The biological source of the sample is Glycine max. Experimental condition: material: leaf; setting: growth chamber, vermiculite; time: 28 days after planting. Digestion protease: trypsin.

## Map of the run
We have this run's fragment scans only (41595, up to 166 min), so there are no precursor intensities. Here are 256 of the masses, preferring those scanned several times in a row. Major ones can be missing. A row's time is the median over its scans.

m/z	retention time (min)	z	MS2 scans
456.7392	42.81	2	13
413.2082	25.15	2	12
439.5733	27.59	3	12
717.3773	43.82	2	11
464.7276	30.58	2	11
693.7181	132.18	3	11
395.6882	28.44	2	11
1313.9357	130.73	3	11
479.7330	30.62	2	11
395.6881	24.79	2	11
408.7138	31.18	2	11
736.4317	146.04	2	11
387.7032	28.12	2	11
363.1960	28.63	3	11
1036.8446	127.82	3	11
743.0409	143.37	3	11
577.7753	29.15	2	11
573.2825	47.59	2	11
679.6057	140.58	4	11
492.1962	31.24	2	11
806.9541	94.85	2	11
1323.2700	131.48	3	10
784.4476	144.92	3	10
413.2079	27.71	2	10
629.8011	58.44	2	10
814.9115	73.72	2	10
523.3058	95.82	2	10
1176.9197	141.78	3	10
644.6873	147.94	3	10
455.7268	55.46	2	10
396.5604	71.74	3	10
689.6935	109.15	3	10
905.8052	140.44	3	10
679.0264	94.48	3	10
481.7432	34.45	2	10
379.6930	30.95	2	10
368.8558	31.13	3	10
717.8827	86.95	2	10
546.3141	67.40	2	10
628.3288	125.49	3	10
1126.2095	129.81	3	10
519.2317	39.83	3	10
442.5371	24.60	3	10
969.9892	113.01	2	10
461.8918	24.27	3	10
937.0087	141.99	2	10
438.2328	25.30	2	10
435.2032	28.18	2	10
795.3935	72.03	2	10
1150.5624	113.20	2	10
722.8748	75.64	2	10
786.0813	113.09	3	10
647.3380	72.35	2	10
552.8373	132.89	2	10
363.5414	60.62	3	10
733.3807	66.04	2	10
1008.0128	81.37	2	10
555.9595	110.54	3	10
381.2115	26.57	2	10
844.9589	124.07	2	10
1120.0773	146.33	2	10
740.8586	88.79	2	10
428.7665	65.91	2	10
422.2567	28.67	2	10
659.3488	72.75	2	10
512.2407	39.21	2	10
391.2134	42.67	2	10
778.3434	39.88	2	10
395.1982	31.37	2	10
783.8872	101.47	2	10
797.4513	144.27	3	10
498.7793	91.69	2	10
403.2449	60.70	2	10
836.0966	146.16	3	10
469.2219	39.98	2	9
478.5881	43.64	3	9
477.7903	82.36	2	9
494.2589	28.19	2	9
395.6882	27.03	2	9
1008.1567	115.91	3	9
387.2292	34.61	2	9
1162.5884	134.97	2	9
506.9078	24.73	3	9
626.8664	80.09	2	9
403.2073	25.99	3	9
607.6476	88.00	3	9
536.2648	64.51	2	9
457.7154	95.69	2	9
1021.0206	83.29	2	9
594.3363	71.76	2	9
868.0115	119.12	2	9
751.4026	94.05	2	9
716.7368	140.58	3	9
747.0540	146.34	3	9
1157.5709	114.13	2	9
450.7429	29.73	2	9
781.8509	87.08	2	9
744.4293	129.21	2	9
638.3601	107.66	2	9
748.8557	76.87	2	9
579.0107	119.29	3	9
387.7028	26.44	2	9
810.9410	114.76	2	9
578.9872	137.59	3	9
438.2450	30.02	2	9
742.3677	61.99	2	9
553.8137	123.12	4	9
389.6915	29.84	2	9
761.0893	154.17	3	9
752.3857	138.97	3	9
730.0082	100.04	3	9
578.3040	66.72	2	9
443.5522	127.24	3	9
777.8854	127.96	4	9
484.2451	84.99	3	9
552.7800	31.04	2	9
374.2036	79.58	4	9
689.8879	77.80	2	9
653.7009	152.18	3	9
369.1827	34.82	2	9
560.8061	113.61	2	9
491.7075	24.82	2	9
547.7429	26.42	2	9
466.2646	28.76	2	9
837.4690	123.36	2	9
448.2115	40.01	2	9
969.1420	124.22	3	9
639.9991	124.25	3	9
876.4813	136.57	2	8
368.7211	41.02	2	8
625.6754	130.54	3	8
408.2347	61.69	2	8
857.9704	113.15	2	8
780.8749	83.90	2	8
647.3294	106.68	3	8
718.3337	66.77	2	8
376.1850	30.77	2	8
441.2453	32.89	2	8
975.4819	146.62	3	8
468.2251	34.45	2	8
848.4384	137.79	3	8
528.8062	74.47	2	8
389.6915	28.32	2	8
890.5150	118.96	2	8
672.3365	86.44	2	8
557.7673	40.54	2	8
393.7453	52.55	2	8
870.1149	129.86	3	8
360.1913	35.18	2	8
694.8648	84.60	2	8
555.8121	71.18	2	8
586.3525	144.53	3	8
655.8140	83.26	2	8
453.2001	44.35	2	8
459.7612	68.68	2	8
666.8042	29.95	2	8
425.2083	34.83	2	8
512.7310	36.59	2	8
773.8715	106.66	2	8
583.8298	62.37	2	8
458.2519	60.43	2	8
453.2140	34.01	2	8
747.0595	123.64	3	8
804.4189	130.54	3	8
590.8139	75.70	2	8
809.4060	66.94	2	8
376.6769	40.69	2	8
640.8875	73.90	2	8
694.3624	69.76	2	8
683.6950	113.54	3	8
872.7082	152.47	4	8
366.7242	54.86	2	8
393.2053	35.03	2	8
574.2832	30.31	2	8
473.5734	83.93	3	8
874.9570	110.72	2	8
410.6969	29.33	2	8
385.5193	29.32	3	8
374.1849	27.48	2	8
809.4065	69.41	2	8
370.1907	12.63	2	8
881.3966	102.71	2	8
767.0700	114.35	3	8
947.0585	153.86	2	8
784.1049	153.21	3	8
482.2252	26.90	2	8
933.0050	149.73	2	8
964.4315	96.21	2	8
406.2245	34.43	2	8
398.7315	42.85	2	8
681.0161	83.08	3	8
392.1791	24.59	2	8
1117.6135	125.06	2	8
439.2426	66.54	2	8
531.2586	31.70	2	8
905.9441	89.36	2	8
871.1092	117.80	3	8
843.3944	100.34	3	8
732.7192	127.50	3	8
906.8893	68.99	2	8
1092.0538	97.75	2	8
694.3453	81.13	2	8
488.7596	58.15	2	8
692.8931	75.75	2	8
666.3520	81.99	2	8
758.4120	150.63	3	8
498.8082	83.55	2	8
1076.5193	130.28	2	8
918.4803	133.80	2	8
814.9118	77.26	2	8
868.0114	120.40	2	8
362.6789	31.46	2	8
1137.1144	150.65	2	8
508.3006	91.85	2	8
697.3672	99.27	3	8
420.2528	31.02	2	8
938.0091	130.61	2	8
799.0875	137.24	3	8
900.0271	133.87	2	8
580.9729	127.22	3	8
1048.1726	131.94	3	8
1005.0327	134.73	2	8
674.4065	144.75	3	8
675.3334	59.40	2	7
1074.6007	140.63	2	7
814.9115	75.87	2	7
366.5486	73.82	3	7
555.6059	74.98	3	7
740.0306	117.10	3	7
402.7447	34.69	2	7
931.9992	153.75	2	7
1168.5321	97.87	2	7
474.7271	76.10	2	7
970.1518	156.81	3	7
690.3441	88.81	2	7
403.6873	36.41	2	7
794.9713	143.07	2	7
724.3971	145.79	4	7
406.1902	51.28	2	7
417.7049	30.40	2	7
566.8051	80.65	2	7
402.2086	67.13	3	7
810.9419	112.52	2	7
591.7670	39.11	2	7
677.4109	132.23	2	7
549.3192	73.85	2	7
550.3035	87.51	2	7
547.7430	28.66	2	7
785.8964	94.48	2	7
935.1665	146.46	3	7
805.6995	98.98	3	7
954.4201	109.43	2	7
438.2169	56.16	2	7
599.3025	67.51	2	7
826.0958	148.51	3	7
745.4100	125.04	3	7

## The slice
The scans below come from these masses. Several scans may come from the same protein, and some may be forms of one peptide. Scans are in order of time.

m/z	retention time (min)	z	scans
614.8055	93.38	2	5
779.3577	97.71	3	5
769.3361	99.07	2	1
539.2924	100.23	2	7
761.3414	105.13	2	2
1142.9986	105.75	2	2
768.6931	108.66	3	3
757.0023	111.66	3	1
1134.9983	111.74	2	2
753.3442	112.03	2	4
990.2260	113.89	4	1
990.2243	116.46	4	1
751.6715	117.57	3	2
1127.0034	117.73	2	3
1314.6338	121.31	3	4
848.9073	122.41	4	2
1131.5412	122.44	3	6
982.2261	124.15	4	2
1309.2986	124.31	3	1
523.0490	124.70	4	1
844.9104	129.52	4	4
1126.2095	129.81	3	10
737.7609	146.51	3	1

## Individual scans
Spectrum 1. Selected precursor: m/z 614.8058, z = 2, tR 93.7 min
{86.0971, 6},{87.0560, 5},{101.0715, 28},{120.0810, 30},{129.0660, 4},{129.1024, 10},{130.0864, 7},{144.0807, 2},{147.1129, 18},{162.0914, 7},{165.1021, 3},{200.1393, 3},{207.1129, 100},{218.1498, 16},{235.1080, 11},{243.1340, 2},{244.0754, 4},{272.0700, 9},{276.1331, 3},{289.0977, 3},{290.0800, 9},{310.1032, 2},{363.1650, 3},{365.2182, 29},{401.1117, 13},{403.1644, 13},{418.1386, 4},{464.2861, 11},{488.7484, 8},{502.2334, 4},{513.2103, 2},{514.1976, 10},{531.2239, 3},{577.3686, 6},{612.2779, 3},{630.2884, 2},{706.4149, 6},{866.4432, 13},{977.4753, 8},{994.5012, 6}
Explained peaks: 86.0971 is imm. L/I, 101.0715 is imm. Q, 120.0810 is imm. F, 129.1024 is y1-H2O, 130.0864 is y1-NH3, 147.1129 is y1, 200.1393 is y2-H2O, 207.1129 is a2, 218.1498 is y2, 235.1080 is b2, 243.1340 is internal EL, 272.0700 is internal C[Carbamidomethyl]E-H2O, 276.1331 is internal FQ, 289.0977 is internal QC[Carbamidomethyl], 290.0800 is internal C[Carbamidomethyl]E, 363.1650 is b3, 365.2182 is y3, 403.1644 is internal C[Carbamidomethyl]EL, 418.1386 is internal QC[Carbamidomethyl]E, 464.2861 is y4, 488.7484 is y8-H2O++, 502.2334 is internal C[Carbamidomethyl]ELV, 531.2239 is internal QC[Carbamidomethyl]EL, 577.3686 is y5, 706.4149 is y6, 866.4432 is y7, 977.4753 is y8-NH3, 994.5012 is y8
Possible sequences:
1) SFQC[Carbamidomethyl]ELVFAK, 0.99

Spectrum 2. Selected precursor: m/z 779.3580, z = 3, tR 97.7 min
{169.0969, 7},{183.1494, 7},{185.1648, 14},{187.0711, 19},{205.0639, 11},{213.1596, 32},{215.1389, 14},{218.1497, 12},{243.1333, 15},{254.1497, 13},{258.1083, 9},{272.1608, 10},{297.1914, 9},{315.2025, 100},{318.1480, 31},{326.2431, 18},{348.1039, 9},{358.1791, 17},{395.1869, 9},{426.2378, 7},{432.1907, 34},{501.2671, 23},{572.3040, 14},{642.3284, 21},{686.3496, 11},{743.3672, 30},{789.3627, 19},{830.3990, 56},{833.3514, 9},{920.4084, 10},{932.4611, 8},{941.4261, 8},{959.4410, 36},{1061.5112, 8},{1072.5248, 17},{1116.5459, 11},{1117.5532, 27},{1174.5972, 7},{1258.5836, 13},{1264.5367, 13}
Explained peaks: 169.0969 is internal PA, 187.0711 is internal GE, 205.0639 is b2, 215.1389 is internal EL-CO, 218.1497 is y2, 243.1333 is internal EL, 254.1497 is b3-CH4SO, 258.1083 is internal AGE, 297.1914 is y3-H2O, 315.2025 is y3, 318.1480 is b3, 358.1791 is internal PIM[Oxidation], 426.2378 is y4-H2O, 432.1907 is b4, 501.2671 is y5, 572.3040 is y6, 642.3284 is b6, 686.3496 is y7, 743.3672 is y8, 789.3627 is b7, 830.3990 is y9, 920.4084 is b8, 941.4261 is y10-H2O, 959.4410 is y10, 1072.5248 is y11, 1258.5836 is y13, 1264.5367 is b12
Possible sequences:
1) M[Oxidation]GINPIM[Oxidation]MSAGELESGNAGEPAK, 0.95

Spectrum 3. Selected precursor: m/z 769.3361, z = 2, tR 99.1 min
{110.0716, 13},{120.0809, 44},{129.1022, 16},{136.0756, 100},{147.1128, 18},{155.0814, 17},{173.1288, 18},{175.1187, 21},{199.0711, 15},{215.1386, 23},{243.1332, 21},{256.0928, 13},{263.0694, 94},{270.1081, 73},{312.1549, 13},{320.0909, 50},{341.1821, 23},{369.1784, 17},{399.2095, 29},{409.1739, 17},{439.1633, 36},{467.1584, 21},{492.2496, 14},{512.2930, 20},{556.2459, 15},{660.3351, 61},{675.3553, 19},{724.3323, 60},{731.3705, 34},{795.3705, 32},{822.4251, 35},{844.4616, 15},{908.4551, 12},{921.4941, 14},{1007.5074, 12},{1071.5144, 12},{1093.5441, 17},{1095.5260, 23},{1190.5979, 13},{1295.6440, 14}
Explained peaks: 120.0809 is imm. F, 129.1022 is y1-H2O, 136.0756 is imm. Y, 147.1128 is y1, 199.0711 is b2-CH4SO, 256.0928 is b3-CH4SO, 263.0694 is b2, 320.0909 is b3, 409.1739 is y3, 439.1633 is a4, 467.1584 is b4, 556.2459 is y4, 660.3351 is y6-CH4SO, 724.3323 is y6, 731.3705 is y7-CH4SO, 795.3705 is y7, 844.4616 is y8-CH4SO, 908.4551 is y8, 1071.5144 is y9
Possible sequences:
1) M[Oxidation]DGFYIAPAFM[Oxidation]DK, 0.99

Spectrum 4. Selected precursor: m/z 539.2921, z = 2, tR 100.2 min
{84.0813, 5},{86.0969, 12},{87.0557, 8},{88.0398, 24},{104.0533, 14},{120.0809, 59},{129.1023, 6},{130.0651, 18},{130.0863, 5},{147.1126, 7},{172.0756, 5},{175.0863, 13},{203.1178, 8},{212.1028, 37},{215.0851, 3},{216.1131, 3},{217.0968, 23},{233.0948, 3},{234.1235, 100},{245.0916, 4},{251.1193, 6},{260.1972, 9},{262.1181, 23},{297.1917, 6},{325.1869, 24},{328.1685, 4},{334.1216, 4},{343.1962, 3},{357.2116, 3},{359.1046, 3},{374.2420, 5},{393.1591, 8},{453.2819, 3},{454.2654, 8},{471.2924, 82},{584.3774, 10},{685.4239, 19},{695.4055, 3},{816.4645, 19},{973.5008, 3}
Explained peaks: 84.0813 is imm. K-NH3, 86.0969 is imm. L/I, 87.0557 is a1, 104.0533 is imm. M, 120.0809 is imm. F, 129.1023 is y1-H2O, 130.0863 is y1-NH3, 147.1126 is y1, 212.1028 is internal PN, 215.0851 is internal MT-H2O, 233.0948 is internal MT, 234.1235 is a2, 245.0916 is b2-NH3, 260.1972 is y2, 262.1181 is b2, 325.1869 is internal LPN, 357.2116 is y3-NH3, 374.2420 is y3, 393.1591 is b3, 453.2819 is y4-H2O, 454.2654 is y4-NH3, 471.2924 is y4, 584.3774 is y5, 685.4239 is y6, 816.4645 is y7
Possible sequences:
1) NFMTLPNIK, 0.99

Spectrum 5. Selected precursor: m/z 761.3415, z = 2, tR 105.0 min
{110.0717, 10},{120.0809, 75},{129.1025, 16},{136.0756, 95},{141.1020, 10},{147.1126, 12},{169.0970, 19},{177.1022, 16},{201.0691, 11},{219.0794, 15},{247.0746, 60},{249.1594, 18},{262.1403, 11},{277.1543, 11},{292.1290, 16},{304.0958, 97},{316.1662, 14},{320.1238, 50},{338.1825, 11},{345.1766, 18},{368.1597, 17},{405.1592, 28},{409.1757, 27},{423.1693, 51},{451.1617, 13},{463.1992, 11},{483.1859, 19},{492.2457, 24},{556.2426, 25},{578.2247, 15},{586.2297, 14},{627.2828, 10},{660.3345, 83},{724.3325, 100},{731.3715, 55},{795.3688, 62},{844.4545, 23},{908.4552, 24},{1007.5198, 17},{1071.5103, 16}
Compared with scan 3, this peptide measures about 15.99 Da lighter. The peaks in common include that scan's y1, y3, y4, y6, y7, y8 and y9. Moved by the same mass: scan 3's b2 to 247.0746, b3 to 304.0958, b4 to 451.1617.
Explained peaks: 120.0809 is imm. F, 129.1025 is y1-H2O, 136.0756 is imm. Y, 141.1020 is internal AP-CO, 147.1126 is y1, 169.0970 is internal AP, 219.0794 is a2, 247.0746 is b2, 249.1594 is internal YI-CO, 262.1403 is y2, 277.1543 is internal YI, 304.0958 is b3, 316.1662 is internal PAF, 320.1238 is internal DGF, 345.1766 is y3-CH4SO, 368.1597 is internal GFY, 409.1757 is y3, 423.1693 is a4, 451.1617 is b4, 463.1992 is internal PAFM[Oxidation], 483.1859 is internal DGFY, 492.2457 is y4-CH4SO, 556.2426 is y4, 578.2247 is internal PAFM[Oxidation]D, 627.2828 is y5, 660.3345 is y6-CH4SO, 724.3325 is y6, 731.3715 is y7-CH4SO, 795.3688 is y7, 844.4545 is y8-CH4SO, 908.4552 is y8, 1007.5198 is y9-CH4SO, 1071.5103 is y9
Possible sequences:
1) MDGFYIAPAFM[Oxidation]DK, 0.99

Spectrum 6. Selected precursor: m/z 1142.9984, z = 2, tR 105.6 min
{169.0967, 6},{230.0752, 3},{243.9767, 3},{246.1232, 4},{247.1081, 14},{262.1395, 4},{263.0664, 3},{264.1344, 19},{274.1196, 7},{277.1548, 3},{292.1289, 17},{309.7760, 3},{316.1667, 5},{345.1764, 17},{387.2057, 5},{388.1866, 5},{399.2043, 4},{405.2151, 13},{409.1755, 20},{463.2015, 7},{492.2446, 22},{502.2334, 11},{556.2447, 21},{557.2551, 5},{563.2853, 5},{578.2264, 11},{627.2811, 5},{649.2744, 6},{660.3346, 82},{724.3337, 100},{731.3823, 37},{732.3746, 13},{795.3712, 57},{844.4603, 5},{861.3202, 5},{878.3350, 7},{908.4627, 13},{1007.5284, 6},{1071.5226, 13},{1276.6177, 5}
Against scan 3, the neutral mass is about 747.32 Da heavier. The peaks in common include that scan's y3, y4, y6, y7, y8 and y9.
Explained peaks: 169.0967 is internal AP, 230.0752 is internal DN, 262.1395 is y2, 264.1344 is a2, 274.1196 is b2-H2O, 277.1548 is internal YL, 292.1289 is b2, 316.1667 is internal PAF, 345.1764 is y3-CH4SO, 387.2057 is b3-H2O, 388.1866 is b3-NH3, 405.2151 is b3, 409.1755 is y3, 463.2015 is internal PAFM[Oxidation], 492.2446 is y4-CH4SO, 502.2334 is b4-H2O, 556.2447 is y4, 563.2853 is y5-CH4SO, 578.2264 is internal PAFM[Oxidation]D, 627.2811 is y5, 660.3346 is y6-CH4SO, 724.3337 is y6, 795.3712 is y7, 844.4603 is y8-CH4SO, 878.3350 is b7-NH3, 908.4627 is y8, 1071.5226 is y9
Possible sequences:
1) QYLDNNM[Oxidation]DGFYIAPAFM[Oxidation]DK, 0.99

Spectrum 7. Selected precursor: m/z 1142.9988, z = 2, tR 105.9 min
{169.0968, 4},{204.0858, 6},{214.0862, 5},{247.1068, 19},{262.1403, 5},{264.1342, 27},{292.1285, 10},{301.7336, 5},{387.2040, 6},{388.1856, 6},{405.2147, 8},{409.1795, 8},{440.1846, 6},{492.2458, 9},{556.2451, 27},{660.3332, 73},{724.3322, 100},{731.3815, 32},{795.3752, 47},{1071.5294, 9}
Same precursor as scan 6 and at about the same time. Shared peaks include that scan's b2, b3, y2, y3, y4, y6, y7 and y9.
Explained peaks: 169.0968 is internal AP, 262.1403 is y2, 264.1342 is a2, 292.1285 is b2, 387.2040 is b3-H2O, 388.1856 is b3-NH3, 405.2147 is b3, 409.1795 is y3, 492.2458 is y4-CH4SO, 556.2451 is y4, 660.3332 is y6-CH4SO, 724.3322 is y6, 795.3752 is y7, 1071.5294 is y9
Possible sequences:
1) QYLDNNM[Oxidation]DGFYIAPAFM[Oxidation]DK, 0.90

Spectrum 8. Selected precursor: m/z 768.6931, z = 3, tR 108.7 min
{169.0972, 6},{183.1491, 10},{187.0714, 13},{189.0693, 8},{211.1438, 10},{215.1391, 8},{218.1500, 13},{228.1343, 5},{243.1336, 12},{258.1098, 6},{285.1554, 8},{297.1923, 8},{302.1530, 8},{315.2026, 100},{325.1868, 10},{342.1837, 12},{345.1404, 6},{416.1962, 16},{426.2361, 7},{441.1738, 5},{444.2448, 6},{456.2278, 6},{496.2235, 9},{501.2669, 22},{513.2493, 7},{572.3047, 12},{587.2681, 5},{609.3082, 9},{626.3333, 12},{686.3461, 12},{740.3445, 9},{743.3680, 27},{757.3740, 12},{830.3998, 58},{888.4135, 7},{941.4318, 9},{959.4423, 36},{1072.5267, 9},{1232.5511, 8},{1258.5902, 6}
Against scan 2, the neutral mass is about 31.99 Da lighter. The peaks in common include scan 2's y5, y6, y7, y8, y9, y10, y11 and y13. Shifted by that mass: scan 2's b7 to 757.3740, b8 to 888.4135, b12 to 1232.5511.
Explained peaks: 169.0972 is internal PA, 183.1491 is internal PI-CO, 187.0714 is internal GE, 189.0693 is b2, 211.1438 is internal PI, 215.1391 is internal EL-CO, 218.1500 is y2, 228.1343 is internal IN, 243.1336 is internal EL, 258.1098 is internal AGE, 285.1554 is internal GIN, 297.1923 is y3-H2O, 302.1530 is b3, 315.2026 is y3, 325.1868 is internal INP, 342.1837 is internal PIM, 345.1404 is internal SAGE, 416.1962 is b4, 426.2361 is y4-H2O, 444.2448 is y4, 456.2278 is internal NPIM, 496.2235 is b5-NH3, 501.2669 is y5, 513.2493 is b5, 572.3047 is y6, 609.3082 is b6-NH3, 626.3333 is b6, 686.3461 is y7, 740.3445 is b7-NH3, 743.3680 is y8, 757.3740 is b7, 830.3998 is y9, 888.4135 is b8, 941.4318 is y10-H2O, 959.4423 is y10, 1072.5267 is y11, 1232.5511 is b12, 1258.5902 is y13
Possible sequences:
1) MGINPIMMSAGELESGNAGEPAK, 0.99

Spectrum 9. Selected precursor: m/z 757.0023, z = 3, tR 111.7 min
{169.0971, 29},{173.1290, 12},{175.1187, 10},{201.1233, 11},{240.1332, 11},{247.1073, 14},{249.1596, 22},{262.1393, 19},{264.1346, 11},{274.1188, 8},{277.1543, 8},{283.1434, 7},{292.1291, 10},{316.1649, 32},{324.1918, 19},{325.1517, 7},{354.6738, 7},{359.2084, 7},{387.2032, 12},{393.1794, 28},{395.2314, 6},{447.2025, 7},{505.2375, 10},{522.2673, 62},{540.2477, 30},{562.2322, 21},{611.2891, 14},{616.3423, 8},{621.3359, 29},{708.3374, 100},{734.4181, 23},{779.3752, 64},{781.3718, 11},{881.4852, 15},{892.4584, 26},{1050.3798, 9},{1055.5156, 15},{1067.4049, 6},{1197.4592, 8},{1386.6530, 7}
Against scan 6, this peptide measures about 16.00 Da lighter. Shared peaks include scan 6's b2 and y2. Shifted by that mass: that scan's y3 to 393.1794, y4 to 540.2477, y5 to 611.2891, y6 to 708.3374, y7 to 779.3752.
Explained peaks: 169.0971 is internal AP, 240.1332 is internal APA, 249.1596 is internal YL-CO, 262.1393 is y2, 264.1346 is a2, 274.1188 is b2-H2O, 277.1543 is internal YL, 292.1291 is b2, 316.1649 is internal PAF, 354.6738 is y6++, 387.2032 is b3-H2O, 393.1794 is y3, 447.2025 is internal PAFM, 540.2477 is y4, 562.2322 is internal PAFMD, 611.2891 is y5, 708.3374 is y6, 779.3752 is y7, 892.4584 is y8, 1050.3798 is b9-NH3, 1055.5156 is y9, 1067.4049 is b9, 1197.4592 is b10-NH3
Possible sequences:
1) QYLDNNM[Oxidation]DGFYIAPAFMDK, 0.99

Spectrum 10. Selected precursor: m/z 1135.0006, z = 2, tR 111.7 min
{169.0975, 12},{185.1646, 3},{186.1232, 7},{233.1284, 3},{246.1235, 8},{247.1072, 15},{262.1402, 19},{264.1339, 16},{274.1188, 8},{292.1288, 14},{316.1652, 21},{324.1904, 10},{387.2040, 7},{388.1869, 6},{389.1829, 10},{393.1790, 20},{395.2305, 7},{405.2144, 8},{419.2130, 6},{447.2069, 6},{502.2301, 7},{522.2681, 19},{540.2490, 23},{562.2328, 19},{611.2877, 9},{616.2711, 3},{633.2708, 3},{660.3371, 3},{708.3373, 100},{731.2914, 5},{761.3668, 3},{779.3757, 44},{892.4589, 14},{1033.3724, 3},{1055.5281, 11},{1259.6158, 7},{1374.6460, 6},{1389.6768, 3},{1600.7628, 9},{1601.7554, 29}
The same neutral mass as scan 9, in a different charge state and at about the same time. The peaks in common include scan 9's y2, y3, y4, y5, y6, y7, y8 and y9.
Explained peaks: 169.0975 is internal AP, 262.1402 is y2, 264.1339 is a2, 274.1188 is b2-H2O, 292.1288 is b2, 316.1652 is internal PAF, 387.2040 is b3-H2O, 388.1869 is b3-NH3, 393.1790 is y3, 405.2144 is b3, 447.2069 is internal PAFM, 502.2301 is b4-H2O, 540.2490 is y4, 562.2328 is internal PAFMD, 611.2877 is y5, 616.2711 is b5-H2O, 708.3373 is y6, 731.2914 is b6-NH3, 761.3668 is y7-H2O, 779.3757 is y7, 892.4589 is y8, 1055.5281 is y9, 1259.6158 is y11, 1374.6460 is y12
Possible sequences:
1) QYLDNNM[Oxidation]DGFYIAPAFMDK, 0.99

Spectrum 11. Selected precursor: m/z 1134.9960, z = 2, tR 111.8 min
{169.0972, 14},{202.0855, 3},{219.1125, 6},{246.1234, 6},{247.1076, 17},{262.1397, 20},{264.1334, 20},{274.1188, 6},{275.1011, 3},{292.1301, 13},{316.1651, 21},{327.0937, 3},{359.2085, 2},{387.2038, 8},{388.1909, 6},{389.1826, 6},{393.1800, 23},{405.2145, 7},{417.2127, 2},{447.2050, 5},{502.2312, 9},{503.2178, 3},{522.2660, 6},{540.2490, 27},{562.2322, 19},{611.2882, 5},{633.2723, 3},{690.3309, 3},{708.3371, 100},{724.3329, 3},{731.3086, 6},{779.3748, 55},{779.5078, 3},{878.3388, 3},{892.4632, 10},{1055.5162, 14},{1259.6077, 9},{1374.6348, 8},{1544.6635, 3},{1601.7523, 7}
Same neutral mass as scan 9, in a different charge state and at about the same time. Shared peaks include scan 9's y2, y3, y4, y5, y6, y7, y8 and y9.
Explained peaks: 169.0972 is internal AP, 219.1125 is internal AF, 262.1397 is y2, 264.1334 is a2, 274.1188 is b2-H2O, 275.1011 is b2-NH3, 292.1301 is b2, 316.1651 is internal PAF, 387.2038 is b3-H2O, 388.1909 is b3-NH3, 393.1800 is y3, 405.2145 is b3, 447.2050 is internal PAFM, 502.2312 is b4-H2O, 503.2178 is b4-NH3, 540.2490 is y4, 562.2322 is internal PAFMD, 611.2882 is y5, 690.3309 is y6-H2O, 708.3371 is y6, 731.3086 is b6-NH3, 779.3748 is y7, 878.3388 is b7-NH3, 892.4632 is y8, 1055.5162 is y9, 1259.6077 is y11, 1374.6348 is y12, 1544.6635 is b13-NH3
Possible sequences:
1) QYLDNNM[Oxidation]DGFYIAPAFMDK, 0.99

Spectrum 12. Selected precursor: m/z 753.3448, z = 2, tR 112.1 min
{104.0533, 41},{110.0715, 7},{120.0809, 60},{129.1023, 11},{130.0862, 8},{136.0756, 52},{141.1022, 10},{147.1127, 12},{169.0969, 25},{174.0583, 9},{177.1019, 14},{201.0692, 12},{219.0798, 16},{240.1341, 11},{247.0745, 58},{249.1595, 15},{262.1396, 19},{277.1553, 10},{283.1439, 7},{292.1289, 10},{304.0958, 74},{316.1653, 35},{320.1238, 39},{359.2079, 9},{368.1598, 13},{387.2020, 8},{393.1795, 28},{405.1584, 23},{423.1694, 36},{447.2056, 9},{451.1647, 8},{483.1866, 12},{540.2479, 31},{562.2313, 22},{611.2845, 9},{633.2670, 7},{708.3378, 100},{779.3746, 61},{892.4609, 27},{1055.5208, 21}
Against scan 5, the neutral mass is about 15.99 Da lighter. Recurring here: scan 5's b2, b3, b4, y1 and y2. Shifted by that mass: scan 5's y3 to 393.1795, y4 to 540.2479, y5 to 611.2845, y6 to 708.3378, y7 to 779.3746.
Explained peaks: 104.0533 is imm. M, 120.0809 is imm. F, 129.1023 is y1-H2O, 130.0862 is y1-NH3, 136.0756 is imm. Y, 141.1022 is internal AP-CO, 147.1127 is y1, 169.0969 is internal AP, 219.0798 is a2, 240.1341 is internal APA, 247.0745 is b2, 249.1595 is internal YI-CO, 262.1396 is y2, 277.1553 is internal YI, 304.0958 is b3, 316.1653 is internal PAF, 320.1238 is internal DGF, 368.1598 is internal GFY, 387.2020 is internal APAF, 393.1795 is y3, 423.1694 is a4, 447.2056 is internal PAFM, 451.1647 is b4, 483.1866 is internal DGFY, 540.2479 is y4, 562.2313 is internal PAFMD, 611.2845 is y5, 708.3378 is y6, 779.3746 is y7, 892.4609 is y8, 1055.5208 is y9
Possible sequences:
1) MDGFYIAPAFMDK, 0.99

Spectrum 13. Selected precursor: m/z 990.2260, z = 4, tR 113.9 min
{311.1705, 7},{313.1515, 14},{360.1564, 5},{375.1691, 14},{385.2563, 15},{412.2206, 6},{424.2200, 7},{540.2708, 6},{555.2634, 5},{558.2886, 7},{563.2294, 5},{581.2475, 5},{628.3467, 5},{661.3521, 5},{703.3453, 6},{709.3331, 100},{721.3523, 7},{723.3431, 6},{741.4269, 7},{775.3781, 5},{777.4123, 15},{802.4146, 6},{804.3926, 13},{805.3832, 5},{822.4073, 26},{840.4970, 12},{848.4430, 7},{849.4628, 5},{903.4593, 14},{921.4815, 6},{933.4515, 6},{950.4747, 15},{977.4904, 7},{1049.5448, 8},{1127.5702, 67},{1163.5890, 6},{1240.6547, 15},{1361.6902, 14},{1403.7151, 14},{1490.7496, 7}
Explained peaks: 311.1705 is b4-H2O, 313.1515 is internal NPT, 375.1691 is internal QM[Oxidation]V, 412.2206 is b5-H2O, 424.2200 is y3, 555.2634 is y4, 558.2886 is b6, 563.2294 is internal PGMYN, 703.3453 is b7-H2O, 709.3331 is y6, 721.3523 is b7, 804.3926 is b8-H2O, 822.4073 is b8, 903.4593 is b9-H2O, 933.4515 is y8-NH3, 950.4747 is y8, 1049.5448 is y9, 1163.5890 is y10, 1361.6902 is y12
Possible sequences:
1) LGGTTQYTVNNQM[Oxidation]VNATLM[Oxidation]NIADNPTNVQLPGMYNK, 0.90

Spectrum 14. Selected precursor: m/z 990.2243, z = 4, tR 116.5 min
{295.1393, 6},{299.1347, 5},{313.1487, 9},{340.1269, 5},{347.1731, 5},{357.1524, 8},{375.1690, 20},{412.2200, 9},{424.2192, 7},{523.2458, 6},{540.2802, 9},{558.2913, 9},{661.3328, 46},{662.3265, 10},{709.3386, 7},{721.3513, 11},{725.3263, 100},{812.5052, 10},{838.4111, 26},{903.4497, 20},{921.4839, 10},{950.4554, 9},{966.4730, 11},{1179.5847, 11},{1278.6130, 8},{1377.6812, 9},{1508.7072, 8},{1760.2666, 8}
Explained peaks: 295.1393 is internal NPT-H2O, 313.1487 is internal NPT, 357.1524 is internal NNQ, 375.1690 is internal QM[Oxidation]V, 412.2200 is b5-H2O, 424.2192 is y3, 540.2802 is b6-H2O, 558.2913 is b6, 661.3328 is y6-CH4SO, 721.3513 is b7, 725.3263 is y6, 838.4111 is y7, 903.4497 is b9-H2O, 966.4730 is y8, 1179.5847 is y10, 1377.6812 is y12
Possible sequences:
1) LGGTTQYTVNNQM[Oxidation]VNATLMNIADNPTNVQLPGM[Oxidation]YNK, 0.45
2) LGGTTQYTVNNQMVNATLM[Oxidation]NIADNPTNVQLPGM[Oxidation]YNK, 0.45
The peaks do not settle the modification site.

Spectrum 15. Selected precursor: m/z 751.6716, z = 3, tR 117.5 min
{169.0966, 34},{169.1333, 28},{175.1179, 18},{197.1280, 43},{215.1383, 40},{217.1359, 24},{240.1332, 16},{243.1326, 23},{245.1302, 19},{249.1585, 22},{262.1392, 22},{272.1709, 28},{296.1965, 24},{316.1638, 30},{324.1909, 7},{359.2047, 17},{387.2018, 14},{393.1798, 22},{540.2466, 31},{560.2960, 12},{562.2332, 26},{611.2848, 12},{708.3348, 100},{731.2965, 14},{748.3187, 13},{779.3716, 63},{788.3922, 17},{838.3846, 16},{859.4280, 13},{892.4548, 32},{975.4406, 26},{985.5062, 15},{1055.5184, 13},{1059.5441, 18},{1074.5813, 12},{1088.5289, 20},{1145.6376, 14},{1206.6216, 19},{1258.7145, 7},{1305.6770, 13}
Relative to scan 11, this peptide measures about 15.98 Da lighter. Recurring here: that scan's y2, y3, y4, y5, y6, y7, y8 and y9.
Explained peaks: 240.1332 is internal APA, 262.1392 is y2, 316.1638 is internal PAF, 387.2018 is b3-H2O, 393.1798 is y3, 540.2466 is y4, 562.2332 is internal PAFMD, 611.2848 is y5, 708.3348 is y6, 731.2965 is b6-NH3, 748.3187 is b6, 779.3716 is y7, 892.4548 is y8, 1055.5184 is y9
Possible sequences:
1) QYLDNNMDGFYIAPAFMDK, 0.99

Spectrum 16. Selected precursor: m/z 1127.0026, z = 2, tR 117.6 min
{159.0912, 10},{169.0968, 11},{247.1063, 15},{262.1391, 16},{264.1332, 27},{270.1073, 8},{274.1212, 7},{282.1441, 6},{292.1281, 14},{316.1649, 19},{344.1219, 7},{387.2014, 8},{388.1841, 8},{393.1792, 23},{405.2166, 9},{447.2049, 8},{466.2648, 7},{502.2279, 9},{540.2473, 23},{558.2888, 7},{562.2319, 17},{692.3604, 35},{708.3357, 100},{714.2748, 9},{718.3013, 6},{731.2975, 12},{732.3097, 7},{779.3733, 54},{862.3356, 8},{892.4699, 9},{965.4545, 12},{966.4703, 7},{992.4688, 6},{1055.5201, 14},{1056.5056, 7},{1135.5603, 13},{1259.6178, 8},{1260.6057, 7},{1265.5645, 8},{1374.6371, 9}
The same neutral mass as scan 15, in a different charge state and at about the same time. Recurring here: scan 15's y2, y3, y4, y6, y7 and y9.
Explained peaks: 169.0968 is internal AP, 262.1391 is y2, 264.1332 is a2, 274.1212 is b2-H2O, 292.1281 is b2, 316.1649 is internal PAF, 344.1219 is internal DNN, 387.2014 is b3-H2O, 388.1841 is b3-NH3, 393.1792 is y3, 405.2166 is b3, 447.2049 is internal PAFM, 502.2279 is b4-H2O, 540.2473 is y4, 562.2319 is internal PAFMD, 708.3357 is y6, 731.2975 is b6-NH3, 779.3733 is y7, 862.3356 is b7-NH3, 1055.5201 is y9, 1259.6178 is y11, 1374.6371 is y12
Possible sequences:
1) QYLDNNMDGFYIAPAFMDK, 0.99

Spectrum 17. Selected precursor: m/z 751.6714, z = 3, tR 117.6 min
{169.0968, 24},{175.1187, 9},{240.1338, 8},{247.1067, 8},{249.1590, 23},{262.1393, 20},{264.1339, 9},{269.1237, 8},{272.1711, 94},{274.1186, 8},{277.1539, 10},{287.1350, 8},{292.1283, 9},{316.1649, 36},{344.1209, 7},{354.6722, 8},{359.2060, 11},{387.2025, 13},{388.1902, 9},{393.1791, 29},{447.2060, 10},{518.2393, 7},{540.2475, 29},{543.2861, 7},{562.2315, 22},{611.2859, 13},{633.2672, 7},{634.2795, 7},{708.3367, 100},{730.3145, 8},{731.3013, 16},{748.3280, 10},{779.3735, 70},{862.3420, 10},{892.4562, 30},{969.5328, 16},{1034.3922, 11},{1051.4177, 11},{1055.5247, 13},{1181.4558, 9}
Same precursor as scan 15 and at about the same time. The peaks in common include scan 15's y2, y3, y4, y5, y6, y7, y8 and y9.
Explained peaks: 169.0968 is internal AP, 240.1338 is internal APA, 249.1590 is internal YL-CO, 262.1393 is y2, 264.1339 is a2, 274.1186 is b2-H2O, 277.1539 is internal YL, 292.1283 is b2, 316.1649 is internal PAF, 344.1209 is internal DNN, 354.6722 is y6++, 387.2025 is b3-H2O, 388.1902 is b3-NH3, 393.1791 is y3, 447.2060 is internal PAFM, 540.2475 is y4, 562.2315 is internal PAFMD, 611.2859 is y5, 634.2795 is b5, 708.3367 is y6, 730.3145 is b6-H2O, 731.3013 is b6-NH3, 748.3280 is b6, 779.3735 is y7, 862.3420 is b7-NH3, 892.4562 is y8, 1034.3922 is b9-NH3, 1051.4177 is b9, 1055.5247 is y9, 1181.4558 is b10-NH3
Possible sequences:
1) QYLDNNMDGFYIAPAFMDK, 0.99

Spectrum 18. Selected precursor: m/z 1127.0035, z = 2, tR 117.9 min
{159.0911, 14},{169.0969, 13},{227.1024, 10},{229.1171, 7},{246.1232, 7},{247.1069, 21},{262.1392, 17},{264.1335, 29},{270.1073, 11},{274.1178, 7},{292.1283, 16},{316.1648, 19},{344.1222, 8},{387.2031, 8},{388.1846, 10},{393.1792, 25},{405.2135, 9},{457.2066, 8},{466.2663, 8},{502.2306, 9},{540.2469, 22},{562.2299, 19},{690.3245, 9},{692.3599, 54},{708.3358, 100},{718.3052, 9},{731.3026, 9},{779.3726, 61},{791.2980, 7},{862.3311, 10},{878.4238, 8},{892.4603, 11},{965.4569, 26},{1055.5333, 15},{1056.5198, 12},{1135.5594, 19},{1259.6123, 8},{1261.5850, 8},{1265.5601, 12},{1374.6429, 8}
The same neutral mass as scan 17, in a different charge state and at about the same time. The peaks in common include scan 17's b2, y2, y3, y4, y6, y7 and y8.
Explained peaks: 169.0969 is internal AP, 229.1171 is internal LD, 262.1392 is y2, 264.1335 is a2, 274.1178 is b2-H2O, 292.1283 is b2, 316.1648 is internal PAF, 344.1222 is internal DNN, 387.2031 is b3-H2O, 388.1846 is b3-NH3, 393.1792 is y3, 405.2135 is b3, 457.2066 is internal LDNN, 502.2306 is b4-H2O, 540.2469 is y4, 562.2299 is internal PAFMD, 690.3245 is y6-H2O, 708.3358 is y6, 731.3026 is b6-NH3, 779.3726 is y7, 862.3311 is b7-NH3, 892.4603 is y8, 1259.6123 is y11, 1374.6429 is y12
Possible sequences:
1) QYLDNNMDGFYIAPAFMDK, 0.99

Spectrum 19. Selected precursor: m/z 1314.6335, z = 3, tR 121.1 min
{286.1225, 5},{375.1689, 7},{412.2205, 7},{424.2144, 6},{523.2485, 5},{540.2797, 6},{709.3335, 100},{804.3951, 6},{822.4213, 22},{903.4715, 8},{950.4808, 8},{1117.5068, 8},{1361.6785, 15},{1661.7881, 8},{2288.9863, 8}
Explained peaks: 286.1225 is internal PGM, 375.1689 is internal QM[Oxidation]V, 412.2205 is b5-H2O, 424.2144 is y3, 540.2797 is b6-H2O, 709.3335 is y6, 804.3951 is b8-H2O, 822.4213 is y7, 903.4715 is b9-H2O, 950.4808 is y8, 1361.6785 is y12, 1661.7881 is y15
Possible sequences:
1) LGGTTQYTVNNQM[Oxidation]VNATLMNIADNPTNVQLPGMYNK, 0.30
2) LGGTTQYTVNNQMVNATLM[Oxidation]NIADNPTNVQLPGMYNK, 0.30
The peaks do not settle the modification site.

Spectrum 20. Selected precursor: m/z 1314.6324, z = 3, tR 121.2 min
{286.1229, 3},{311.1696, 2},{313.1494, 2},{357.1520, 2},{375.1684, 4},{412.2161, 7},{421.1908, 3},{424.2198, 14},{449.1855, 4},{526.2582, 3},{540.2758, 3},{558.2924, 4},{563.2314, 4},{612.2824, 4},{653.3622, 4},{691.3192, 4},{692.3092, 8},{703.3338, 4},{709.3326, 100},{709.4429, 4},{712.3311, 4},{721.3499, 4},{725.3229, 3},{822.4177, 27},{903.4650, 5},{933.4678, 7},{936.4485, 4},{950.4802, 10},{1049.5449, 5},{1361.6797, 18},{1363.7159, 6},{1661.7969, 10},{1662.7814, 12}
Explained peaks: 286.1229 is internal PGM, 311.1696 is b4-H2O, 313.1494 is internal NPT, 357.1520 is internal NNQ, 375.1684 is internal QM[Oxidation]V, 412.2161 is b5-H2O, 424.2198 is y3, 449.1855 is internal PGMY, 540.2758 is b6-H2O, 558.2924 is b6, 563.2314 is internal PGMYN, 612.2824 is y5, 653.3622 is internal PTNVQL, 692.3092 is y6-NH3, 703.3338 is b7-H2O, 709.3326 is y6, 721.3499 is b7, 822.4177 is y7, 903.4650 is b9-H2O, 936.4485 is y17-NH3++, 950.4802 is y8, 1049.5449 is y9, 1361.6797 is y12, 1661.7969 is y15
Possible sequences:
1) LGGTTQYTVNNQM[Oxidation]VNATLMNIADNPTNVQLPGMYNK, 0.45
2) LGGTTQYTVNNQMVNATLM[Oxidation]NIADNPTNVQLPGMYNK, 0.45
The peaks do not settle the modification site.

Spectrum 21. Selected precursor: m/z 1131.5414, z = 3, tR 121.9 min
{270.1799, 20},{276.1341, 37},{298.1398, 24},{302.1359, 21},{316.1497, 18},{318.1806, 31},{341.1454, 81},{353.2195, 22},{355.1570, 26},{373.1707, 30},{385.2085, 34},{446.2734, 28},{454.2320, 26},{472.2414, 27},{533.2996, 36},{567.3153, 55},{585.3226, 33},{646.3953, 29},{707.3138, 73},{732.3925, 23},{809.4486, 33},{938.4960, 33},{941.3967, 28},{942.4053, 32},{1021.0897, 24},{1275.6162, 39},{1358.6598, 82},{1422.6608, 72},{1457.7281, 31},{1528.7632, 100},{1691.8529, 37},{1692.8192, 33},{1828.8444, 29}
Explained peaks: 270.1799 is b3, 298.1398 is internal DSL-H2O, 302.1359 is internal VDS, 316.1497 is internal DSL, 341.1454 is internal PQD, 385.2085 is b4, 446.2734 is y4, 454.2320 is b5-H2O, 472.2414 is b5, 533.2996 is y5, 567.3153 is b6-H2O, 585.3226 is b6, 646.3953 is y6, 732.3925 is b7, 809.4486 is y7, 938.4960 is y8, 1275.6162 is y11, 1358.6598 is y12-CH4SO, 1422.6608 is y12, 1457.7281 is y13-CH4SO, 1528.7632 is y14-CH4SO
Possible sequences:
1) GLVDSLFQAPQDAGTHYAVM[Oxidation]SSYEYLSTGLR, 0.90

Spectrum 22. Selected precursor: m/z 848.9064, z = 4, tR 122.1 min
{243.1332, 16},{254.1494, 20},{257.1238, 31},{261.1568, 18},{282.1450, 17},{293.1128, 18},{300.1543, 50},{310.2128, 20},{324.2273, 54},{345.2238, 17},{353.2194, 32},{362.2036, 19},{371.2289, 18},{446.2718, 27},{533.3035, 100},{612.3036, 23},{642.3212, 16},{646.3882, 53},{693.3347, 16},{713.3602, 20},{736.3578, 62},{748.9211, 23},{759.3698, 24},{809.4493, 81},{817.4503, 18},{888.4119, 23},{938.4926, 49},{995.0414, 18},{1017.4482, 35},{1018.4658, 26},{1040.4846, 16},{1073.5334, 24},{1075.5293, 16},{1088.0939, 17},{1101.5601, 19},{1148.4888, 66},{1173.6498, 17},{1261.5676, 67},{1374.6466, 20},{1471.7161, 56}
The same neutral mass as scan 21, in a different charge state and at about the same time. Recurring here: that scan's y4, y5, y6, y7 and y8.
Explained peaks: 345.2238 is y3, 446.2718 is y4, 533.3035 is y5, 646.3882 is y6, 809.4493 is y7, 938.4926 is y8, 1101.5601 is y9
Possible sequences:
1) GLVDSLFQAPQDAGTHYAVM[Oxidation]SSYEYLSTGLR, 0.60

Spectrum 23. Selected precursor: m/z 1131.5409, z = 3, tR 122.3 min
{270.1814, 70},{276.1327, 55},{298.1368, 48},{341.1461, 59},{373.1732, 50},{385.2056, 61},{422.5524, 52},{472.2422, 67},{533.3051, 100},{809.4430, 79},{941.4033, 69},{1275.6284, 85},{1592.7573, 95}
Same precursor as scan 21 and at about the same time. Recurring here: scan 21's b3, b4, b5, y5, y7 and y11.
Explained peaks: 270.1814 is b3, 276.1327 is internal FQ, 341.1461 is internal PQD, 385.2056 is b4, 472.2422 is b5, 533.3051 is y5, 809.4430 is y7, 1275.6284 is y11, 1592.7573 is y14
Possible sequences:
1) GLVDSLFQAPQDAGTHYAVM[Oxidation]SSYEYLSTGLR, 0.60

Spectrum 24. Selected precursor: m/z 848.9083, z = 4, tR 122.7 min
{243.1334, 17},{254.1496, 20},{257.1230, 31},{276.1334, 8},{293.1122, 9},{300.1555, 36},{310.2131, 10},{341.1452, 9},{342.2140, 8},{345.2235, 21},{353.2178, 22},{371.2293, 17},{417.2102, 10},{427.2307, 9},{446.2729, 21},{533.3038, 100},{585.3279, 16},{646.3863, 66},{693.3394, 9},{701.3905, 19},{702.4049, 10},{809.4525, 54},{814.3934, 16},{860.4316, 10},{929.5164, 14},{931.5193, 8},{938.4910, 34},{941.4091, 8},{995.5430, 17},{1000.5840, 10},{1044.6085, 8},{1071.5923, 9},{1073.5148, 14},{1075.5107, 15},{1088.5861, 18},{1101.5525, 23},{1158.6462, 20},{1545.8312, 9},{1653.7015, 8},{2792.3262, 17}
The same neutral mass as scan 21, in a different charge state. The peaks in common include scan 21's b6, y4, y5, y6, y7 and y8.
Explained peaks: 276.1334 is internal FQ, 293.1122 is internal YE, 341.1452 is internal PQD, 345.2235 is y3, 446.2729 is y4, 533.3038 is y5, 585.3279 is b6, 646.3863 is y6, 809.4525 is y7, 938.4910 is y8, 1101.5525 is y9
Possible sequences:
1) GLVDSLFQAPQDAGTHYAVM[Oxidation]SSYEYLSTGLR, 0.90

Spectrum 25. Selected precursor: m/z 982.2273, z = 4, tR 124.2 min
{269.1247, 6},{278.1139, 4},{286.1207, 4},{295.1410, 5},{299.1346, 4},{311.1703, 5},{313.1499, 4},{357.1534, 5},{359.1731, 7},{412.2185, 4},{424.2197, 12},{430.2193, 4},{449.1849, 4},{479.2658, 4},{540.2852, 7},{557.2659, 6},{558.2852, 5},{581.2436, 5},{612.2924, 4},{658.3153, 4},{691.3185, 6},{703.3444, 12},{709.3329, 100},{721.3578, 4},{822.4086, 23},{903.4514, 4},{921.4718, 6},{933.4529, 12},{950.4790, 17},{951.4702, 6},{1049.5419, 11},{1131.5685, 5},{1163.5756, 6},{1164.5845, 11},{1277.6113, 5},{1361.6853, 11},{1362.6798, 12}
Against scan 13, the neutral mass is about 31.99 Da lighter. Recurring here: scan 13's b7, b8, y3, y6, y8, y9, y10 and y12.
Explained peaks: 278.1139 is internal YN, 286.1207 is internal PGM, 295.1410 is internal NPT-H2O, 311.1703 is b4-H2O, 313.1499 is internal NPT, 357.1534 is internal NNQ, 359.1731 is internal QMV, 412.2185 is b5-H2O, 424.2197 is y3, 449.1849 is internal PGMY, 540.2852 is b6-H2O, 558.2852 is b6, 612.2924 is y5, 703.3444 is b7-H2O, 709.3329 is y6, 721.3578 is b7, 822.4086 is b8, 903.4514 is b9-H2O, 921.4718 is b9, 933.4529 is y8-NH3, 950.4790 is y8, 1049.5419 is y9, 1163.5756 is y10, 1277.6113 is b12, 1361.6853 is y12, 1362.6798 is y12 iso1
Possible sequences:
1) LGGTTQYTVNNQMVNATLMNIADNPTNVQLPGMYNK, 0.90

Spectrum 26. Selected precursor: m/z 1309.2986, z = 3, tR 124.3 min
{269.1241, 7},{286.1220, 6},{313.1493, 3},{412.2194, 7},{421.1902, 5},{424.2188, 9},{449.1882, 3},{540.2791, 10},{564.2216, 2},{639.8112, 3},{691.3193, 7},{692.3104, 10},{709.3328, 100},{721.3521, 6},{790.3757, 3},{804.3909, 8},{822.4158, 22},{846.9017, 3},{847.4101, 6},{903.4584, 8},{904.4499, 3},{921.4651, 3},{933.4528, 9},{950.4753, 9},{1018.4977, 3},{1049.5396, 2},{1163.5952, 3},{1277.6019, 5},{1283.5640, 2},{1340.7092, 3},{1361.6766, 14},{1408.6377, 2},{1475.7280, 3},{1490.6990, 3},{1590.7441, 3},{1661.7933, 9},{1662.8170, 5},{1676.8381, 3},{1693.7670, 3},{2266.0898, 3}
Same neutral mass as scan 25, at another charge and at about the same time. Recurring here: scan 25's b9, b12, y3, y6, y8, y9, y10 and y12.
Explained peaks: 286.1220 is internal PGM, 313.1493 is internal NPT, 412.2194 is b5-H2O, 424.2188 is y3, 540.2791 is b6-H2O, 692.3104 is y6-NH3, 709.3328 is y6, 721.3521 is b7, 804.3909 is b8-H2O, 822.4158 is y7, 903.4584 is b9-H2O, 904.4499 is b9-NH3, 921.4651 is b9, 933.4528 is y8-NH3, 950.4753 is y8, 1049.5396 is y9, 1163.5952 is y10, 1277.6019 is b12, 1361.6766 is y12, 1408.6377 is b13, 1475.7280 is y13, 1490.6990 is b14-NH3, 1590.7441 is y14, 1661.7933 is y15
Possible sequences:
1) LGGTTQYTVNNQMVNATLMNIADNPTNVQLPGMYNK, 0.90

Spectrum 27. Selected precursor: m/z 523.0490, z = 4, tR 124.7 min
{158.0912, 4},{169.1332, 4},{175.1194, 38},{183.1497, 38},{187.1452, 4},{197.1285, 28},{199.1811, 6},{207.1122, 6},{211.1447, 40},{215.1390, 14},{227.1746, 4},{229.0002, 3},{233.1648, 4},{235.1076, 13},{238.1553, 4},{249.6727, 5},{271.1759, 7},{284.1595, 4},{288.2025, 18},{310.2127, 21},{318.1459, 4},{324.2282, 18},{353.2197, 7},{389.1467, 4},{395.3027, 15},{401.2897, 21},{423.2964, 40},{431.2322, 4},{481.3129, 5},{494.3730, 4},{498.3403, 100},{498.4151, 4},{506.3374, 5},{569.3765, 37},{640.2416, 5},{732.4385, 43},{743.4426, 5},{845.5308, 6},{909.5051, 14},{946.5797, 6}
Explained peaks: 158.0912 is y1-NH3, 169.1332 is a2, 175.1194 is y1, 183.1497 is internal PI-CO, 187.1452 is internal TL-CO, 197.1285 is b2, 199.1811 is internal II-CO, 207.1122 is internal FS-CO, 211.1447 is internal PI, 215.1390 is internal TL, 227.1746 is internal II, 235.1076 is internal FS, 249.6727 is y4++, 271.1759 is y2-NH3, 288.2025 is y2, 310.2127 is b3, 324.2282 is internal PII, 395.3027 is a4, 401.2897 is y3, 423.2964 is b4, 481.3129 is y4-NH3, 498.3403 is y4, 569.3765 is y5, 732.4385 is y6, 845.5308 is y7, 909.5051 is b9, 946.5797 is y8
Possible sequences:
1) VPIIVTGNDFSTLYAPLIR, 0.99

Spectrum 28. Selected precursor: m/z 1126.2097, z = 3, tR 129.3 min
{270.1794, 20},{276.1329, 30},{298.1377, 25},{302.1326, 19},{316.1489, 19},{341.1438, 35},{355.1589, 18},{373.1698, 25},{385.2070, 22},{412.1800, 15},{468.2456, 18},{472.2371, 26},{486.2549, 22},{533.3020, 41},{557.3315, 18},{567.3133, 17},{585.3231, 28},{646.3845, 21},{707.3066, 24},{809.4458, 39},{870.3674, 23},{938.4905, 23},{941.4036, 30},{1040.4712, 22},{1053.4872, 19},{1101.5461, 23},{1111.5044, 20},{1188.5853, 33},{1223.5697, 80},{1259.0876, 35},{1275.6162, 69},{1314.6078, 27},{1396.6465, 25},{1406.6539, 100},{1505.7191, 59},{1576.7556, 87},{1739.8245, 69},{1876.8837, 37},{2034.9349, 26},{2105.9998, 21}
Compared with scan 21, this peptide measures about 16.00 Da lighter. The peaks in common include that scan's b4, b5, b6, y5, y6, y7, y8 and y11. Moved by the same mass: scan 21's y12 to 1406.6539.
Explained peaks: 270.1794 is b3, 276.1329 is internal FQ, 298.1377 is internal DSL-H2O, 302.1326 is internal VDS, 316.1489 is internal DSL, 341.1438 is internal PQD, 385.2070 is b4, 412.1800 is internal APQD, 472.2371 is b5, 533.3020 is y5, 567.3133 is b6-H2O, 585.3231 is b6, 646.3845 is y6, 809.4458 is y7, 938.4905 is y8, 1053.4872 is y19++, 1101.5461 is y9, 1188.5853 is y10, 1223.5697 is y22++, 1259.0876 is y23++, 1275.6162 is y11, 1314.6078 is y24-NH3++, 1396.6465 is y25++, 1406.6539 is y12, 1505.7191 is y13, 1576.7556 is y14, 1739.8245 is y15, 1876.8837 is y16, 2034.9349 is y18, 2105.9998 is y19
Possible sequences:
1) GLVDSLFQAPQDAGTHYAVMSSYEYLSTGLR, 0.99

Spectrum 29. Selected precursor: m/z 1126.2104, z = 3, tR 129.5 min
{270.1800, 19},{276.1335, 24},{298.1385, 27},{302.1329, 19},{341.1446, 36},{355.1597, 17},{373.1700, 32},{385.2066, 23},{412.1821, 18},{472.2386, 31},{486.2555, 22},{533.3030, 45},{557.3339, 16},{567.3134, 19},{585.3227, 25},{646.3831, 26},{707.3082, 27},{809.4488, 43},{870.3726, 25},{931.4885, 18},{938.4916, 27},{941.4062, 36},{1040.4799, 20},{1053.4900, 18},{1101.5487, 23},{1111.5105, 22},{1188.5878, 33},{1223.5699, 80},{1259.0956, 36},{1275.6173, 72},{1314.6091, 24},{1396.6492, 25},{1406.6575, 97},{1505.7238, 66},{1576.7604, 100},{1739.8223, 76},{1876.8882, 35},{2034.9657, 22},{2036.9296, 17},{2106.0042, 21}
The same precursor as scan 28 and at about the same time. Recurring here: scan 28's y15, y16, y18, y19, y19++, y22++, y23++ and y25++.
Explained peaks: 270.1800 is b3, 276.1335 is internal FQ, 302.1329 is internal VDS, 341.1446 is internal PQD, 385.2066 is b4, 412.1821 is internal APQD, 472.2386 is b5, 533.3030 is y5, 567.3134 is b6-H2O, 585.3227 is b6, 646.3831 is y6, 809.4488 is y7, 931.4885 is b9, 938.4916 is y8, 1053.4900 is y19++, 1101.5487 is y9, 1188.5878 is y10, 1223.5699 is y22++, 1259.0956 is y23++, 1275.6173 is y11, 1314.6091 is y24-NH3++, 1396.6492 is y25++, 1406.6575 is y12, 1505.7238 is y13, 1576.7604 is y14, 1739.8223 is y15, 1876.8882 is y16, 2034.9657 is y18, 2106.0042 is y19
Possible sequences:
1) GLVDSLFQAPQDAGTHYAVMSSYEYLSTGLR, 0.99

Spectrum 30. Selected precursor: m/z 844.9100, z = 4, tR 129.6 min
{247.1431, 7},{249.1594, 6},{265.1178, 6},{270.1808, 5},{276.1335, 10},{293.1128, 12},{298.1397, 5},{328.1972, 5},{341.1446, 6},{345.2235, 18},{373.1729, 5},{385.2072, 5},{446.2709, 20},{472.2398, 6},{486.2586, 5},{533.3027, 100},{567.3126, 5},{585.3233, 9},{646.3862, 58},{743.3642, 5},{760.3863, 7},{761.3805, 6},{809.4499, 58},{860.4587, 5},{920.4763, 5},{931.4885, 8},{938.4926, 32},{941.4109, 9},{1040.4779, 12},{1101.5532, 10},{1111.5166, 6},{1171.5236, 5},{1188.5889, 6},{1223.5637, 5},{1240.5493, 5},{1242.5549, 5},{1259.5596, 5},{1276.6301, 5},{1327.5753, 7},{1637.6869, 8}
Same neutral mass as scan 29, in a different charge state and at about the same time. Shared peaks include scan 29's b9, y5, y6, y7, y8, y9, y10 and y22++.
Explained peaks: 265.1178 is internal YE-CO, 270.1808 is b3, 276.1335 is internal FQ, 293.1128 is internal YE, 328.1972 is y3-NH3, 341.1446 is internal PQD, 345.2235 is y3, 385.2072 is b4, 446.2709 is y4, 472.2398 is b5, 533.3027 is y5, 567.3126 is b6-H2O, 585.3233 is b6, 646.3862 is y6, 809.4499 is y7, 920.4763 is y8-H2O, 931.4885 is b9, 938.4926 is y8, 1101.5532 is y9, 1188.5889 is y10, 1223.5637 is y22++
Possible sequences:
1) GLVDSLFQAPQDAGTHYAVMSSYEYLSTGLR, 0.90

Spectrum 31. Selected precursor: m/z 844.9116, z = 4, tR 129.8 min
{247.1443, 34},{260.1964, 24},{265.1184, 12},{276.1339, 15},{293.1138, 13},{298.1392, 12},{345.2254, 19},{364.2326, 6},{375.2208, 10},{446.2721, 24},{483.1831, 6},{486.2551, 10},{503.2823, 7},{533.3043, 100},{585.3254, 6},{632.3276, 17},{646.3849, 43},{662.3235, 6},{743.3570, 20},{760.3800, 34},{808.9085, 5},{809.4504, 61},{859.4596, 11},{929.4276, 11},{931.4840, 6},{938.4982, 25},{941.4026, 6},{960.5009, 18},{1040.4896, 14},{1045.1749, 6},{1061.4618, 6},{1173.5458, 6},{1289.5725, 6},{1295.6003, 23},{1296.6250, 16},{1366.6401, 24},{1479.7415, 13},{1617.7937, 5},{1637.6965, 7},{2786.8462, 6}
The same precursor as scan 30 and at about the same time. Shared peaks include that scan's b6, b9, y3, y4, y5, y6, y7 and y8.
Explained peaks: 265.1184 is internal YE-CO, 276.1339 is internal FQ, 293.1138 is internal YE, 345.2254 is y3, 446.2721 is y4, 533.3043 is y5, 585.3254 is b6, 646.3849 is y6, 809.4504 is y7, 931.4840 is b9, 938.4982 is y8
Possible sequences:
1) GLVDSLFQAPQDAGTHYAVMSSYEYLSTGLR, 0.90

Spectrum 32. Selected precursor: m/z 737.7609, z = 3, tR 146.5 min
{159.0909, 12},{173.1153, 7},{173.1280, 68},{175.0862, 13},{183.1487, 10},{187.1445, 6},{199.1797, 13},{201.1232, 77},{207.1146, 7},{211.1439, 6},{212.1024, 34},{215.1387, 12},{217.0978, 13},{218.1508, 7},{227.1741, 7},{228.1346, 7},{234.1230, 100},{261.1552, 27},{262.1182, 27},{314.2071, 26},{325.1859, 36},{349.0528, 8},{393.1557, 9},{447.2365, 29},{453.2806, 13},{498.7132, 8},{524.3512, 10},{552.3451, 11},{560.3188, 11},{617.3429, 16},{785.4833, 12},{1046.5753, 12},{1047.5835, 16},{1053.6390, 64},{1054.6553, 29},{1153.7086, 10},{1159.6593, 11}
Explained peaks: 159.0909 is imm. W, 234.1230 is a2, 261.1552 is y3, 262.1182 is b2, 325.1859 is internal LPN, 393.1557 is b3, 447.2365 is y4, 453.2806 is internal PNIK, 560.3188 is y5, 617.3429 is y6, 1053.6390 is y10
Possible sequences:
1) NFMTLPNIKVPLILGIWGGK, 0.90

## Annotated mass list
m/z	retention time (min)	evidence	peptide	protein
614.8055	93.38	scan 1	SFQC[Carbamidomethyl]ELVFAK	RCA11
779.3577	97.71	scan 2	M[Oxidation]GINPIM[Oxidation]MSAGELESGNAGEPAK	RCA11
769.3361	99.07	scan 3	M[Oxidation]DGFYIAPAFM[Oxidation]DK	RCA11
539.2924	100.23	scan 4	NFMTLPNIK	RCA11
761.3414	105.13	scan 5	MDGFYIAPAFM[Oxidation]DK	RCA11
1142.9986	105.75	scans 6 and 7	QYLDNNM[Oxidation]DGFYIAPAFM[Oxidation]DK	RCA11
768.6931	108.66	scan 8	MGINPIMMSAGELESGNAGEPAK	RCA11
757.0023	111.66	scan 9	QYLDNNM[Oxidation]DGFYIAPAFMDK	RCA11
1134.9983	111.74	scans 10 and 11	QYLDNNM[Oxidation]DGFYIAPAFMDK	RCA11
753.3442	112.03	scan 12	MDGFYIAPAFMDK	RCA11
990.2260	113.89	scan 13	LGGTTQYTVNNQM[Oxidation]VNATLM[Oxidation]NIADNPTNVQLPGMYNK	RCA11
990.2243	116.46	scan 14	LGGTTQYTVNNQM[Oxidation]VNATLMNIADNPTNVQLPGM[Oxidation]YNK (site uncertain)	RCA11
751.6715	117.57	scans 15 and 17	QYLDNNMDGFYIAPAFMDK	RCA11
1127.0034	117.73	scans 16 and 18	QYLDNNMDGFYIAPAFMDK	RCA11
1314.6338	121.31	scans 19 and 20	LGGTTQYTVNNQM[Oxidation]VNATLMNIADNPTNVQLPGMYNK (site uncertain)	RCA11
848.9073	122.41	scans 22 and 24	GLVDSLFQAPQDAGTHYAVM[Oxidation]SSYEYLSTGLR	RCA11
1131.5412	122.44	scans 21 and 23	GLVDSLFQAPQDAGTHYAVM[Oxidation]SSYEYLSTGLR	RCA11
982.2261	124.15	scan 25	LGGTTQYTVNNQMVNATLMNIADNPTNVQLPGMYNK	RCA11
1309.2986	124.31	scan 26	LGGTTQYTVNNQMVNATLMNIADNPTNVQLPGMYNK	RCA11
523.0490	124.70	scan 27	VPIIVTGNDFSTLYAPLIR	RCA11
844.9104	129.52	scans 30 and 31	GLVDSLFQAPQDAGTHYAVMSSYEYLSTGLR	RCA11
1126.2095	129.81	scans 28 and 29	GLVDSLFQAPQDAGTHYAVMSSYEYLSTGLR	RCA11
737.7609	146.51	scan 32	NFMTLPNIKVPLILGIWGGK	RCA11

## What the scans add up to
- Scans 1, 2, 3, 4, 5, 6, 7, 8, 9, 10, 11, 12, 13, 14, 15, 16, 17, 18, 20, 21, 24, 25, 26, 27, 28, 29, 30, 31 and 32: 9 peptides of Ribulose bisphosphate carboxylase/oxygenase activase, chloroplastic (RCA11, D4N5G3). These scans cover residues 96-145, 153-172, 177-209, 242-277 and 283-301 of its 443 residues. Scans 19, 22 and 23 may belong here too.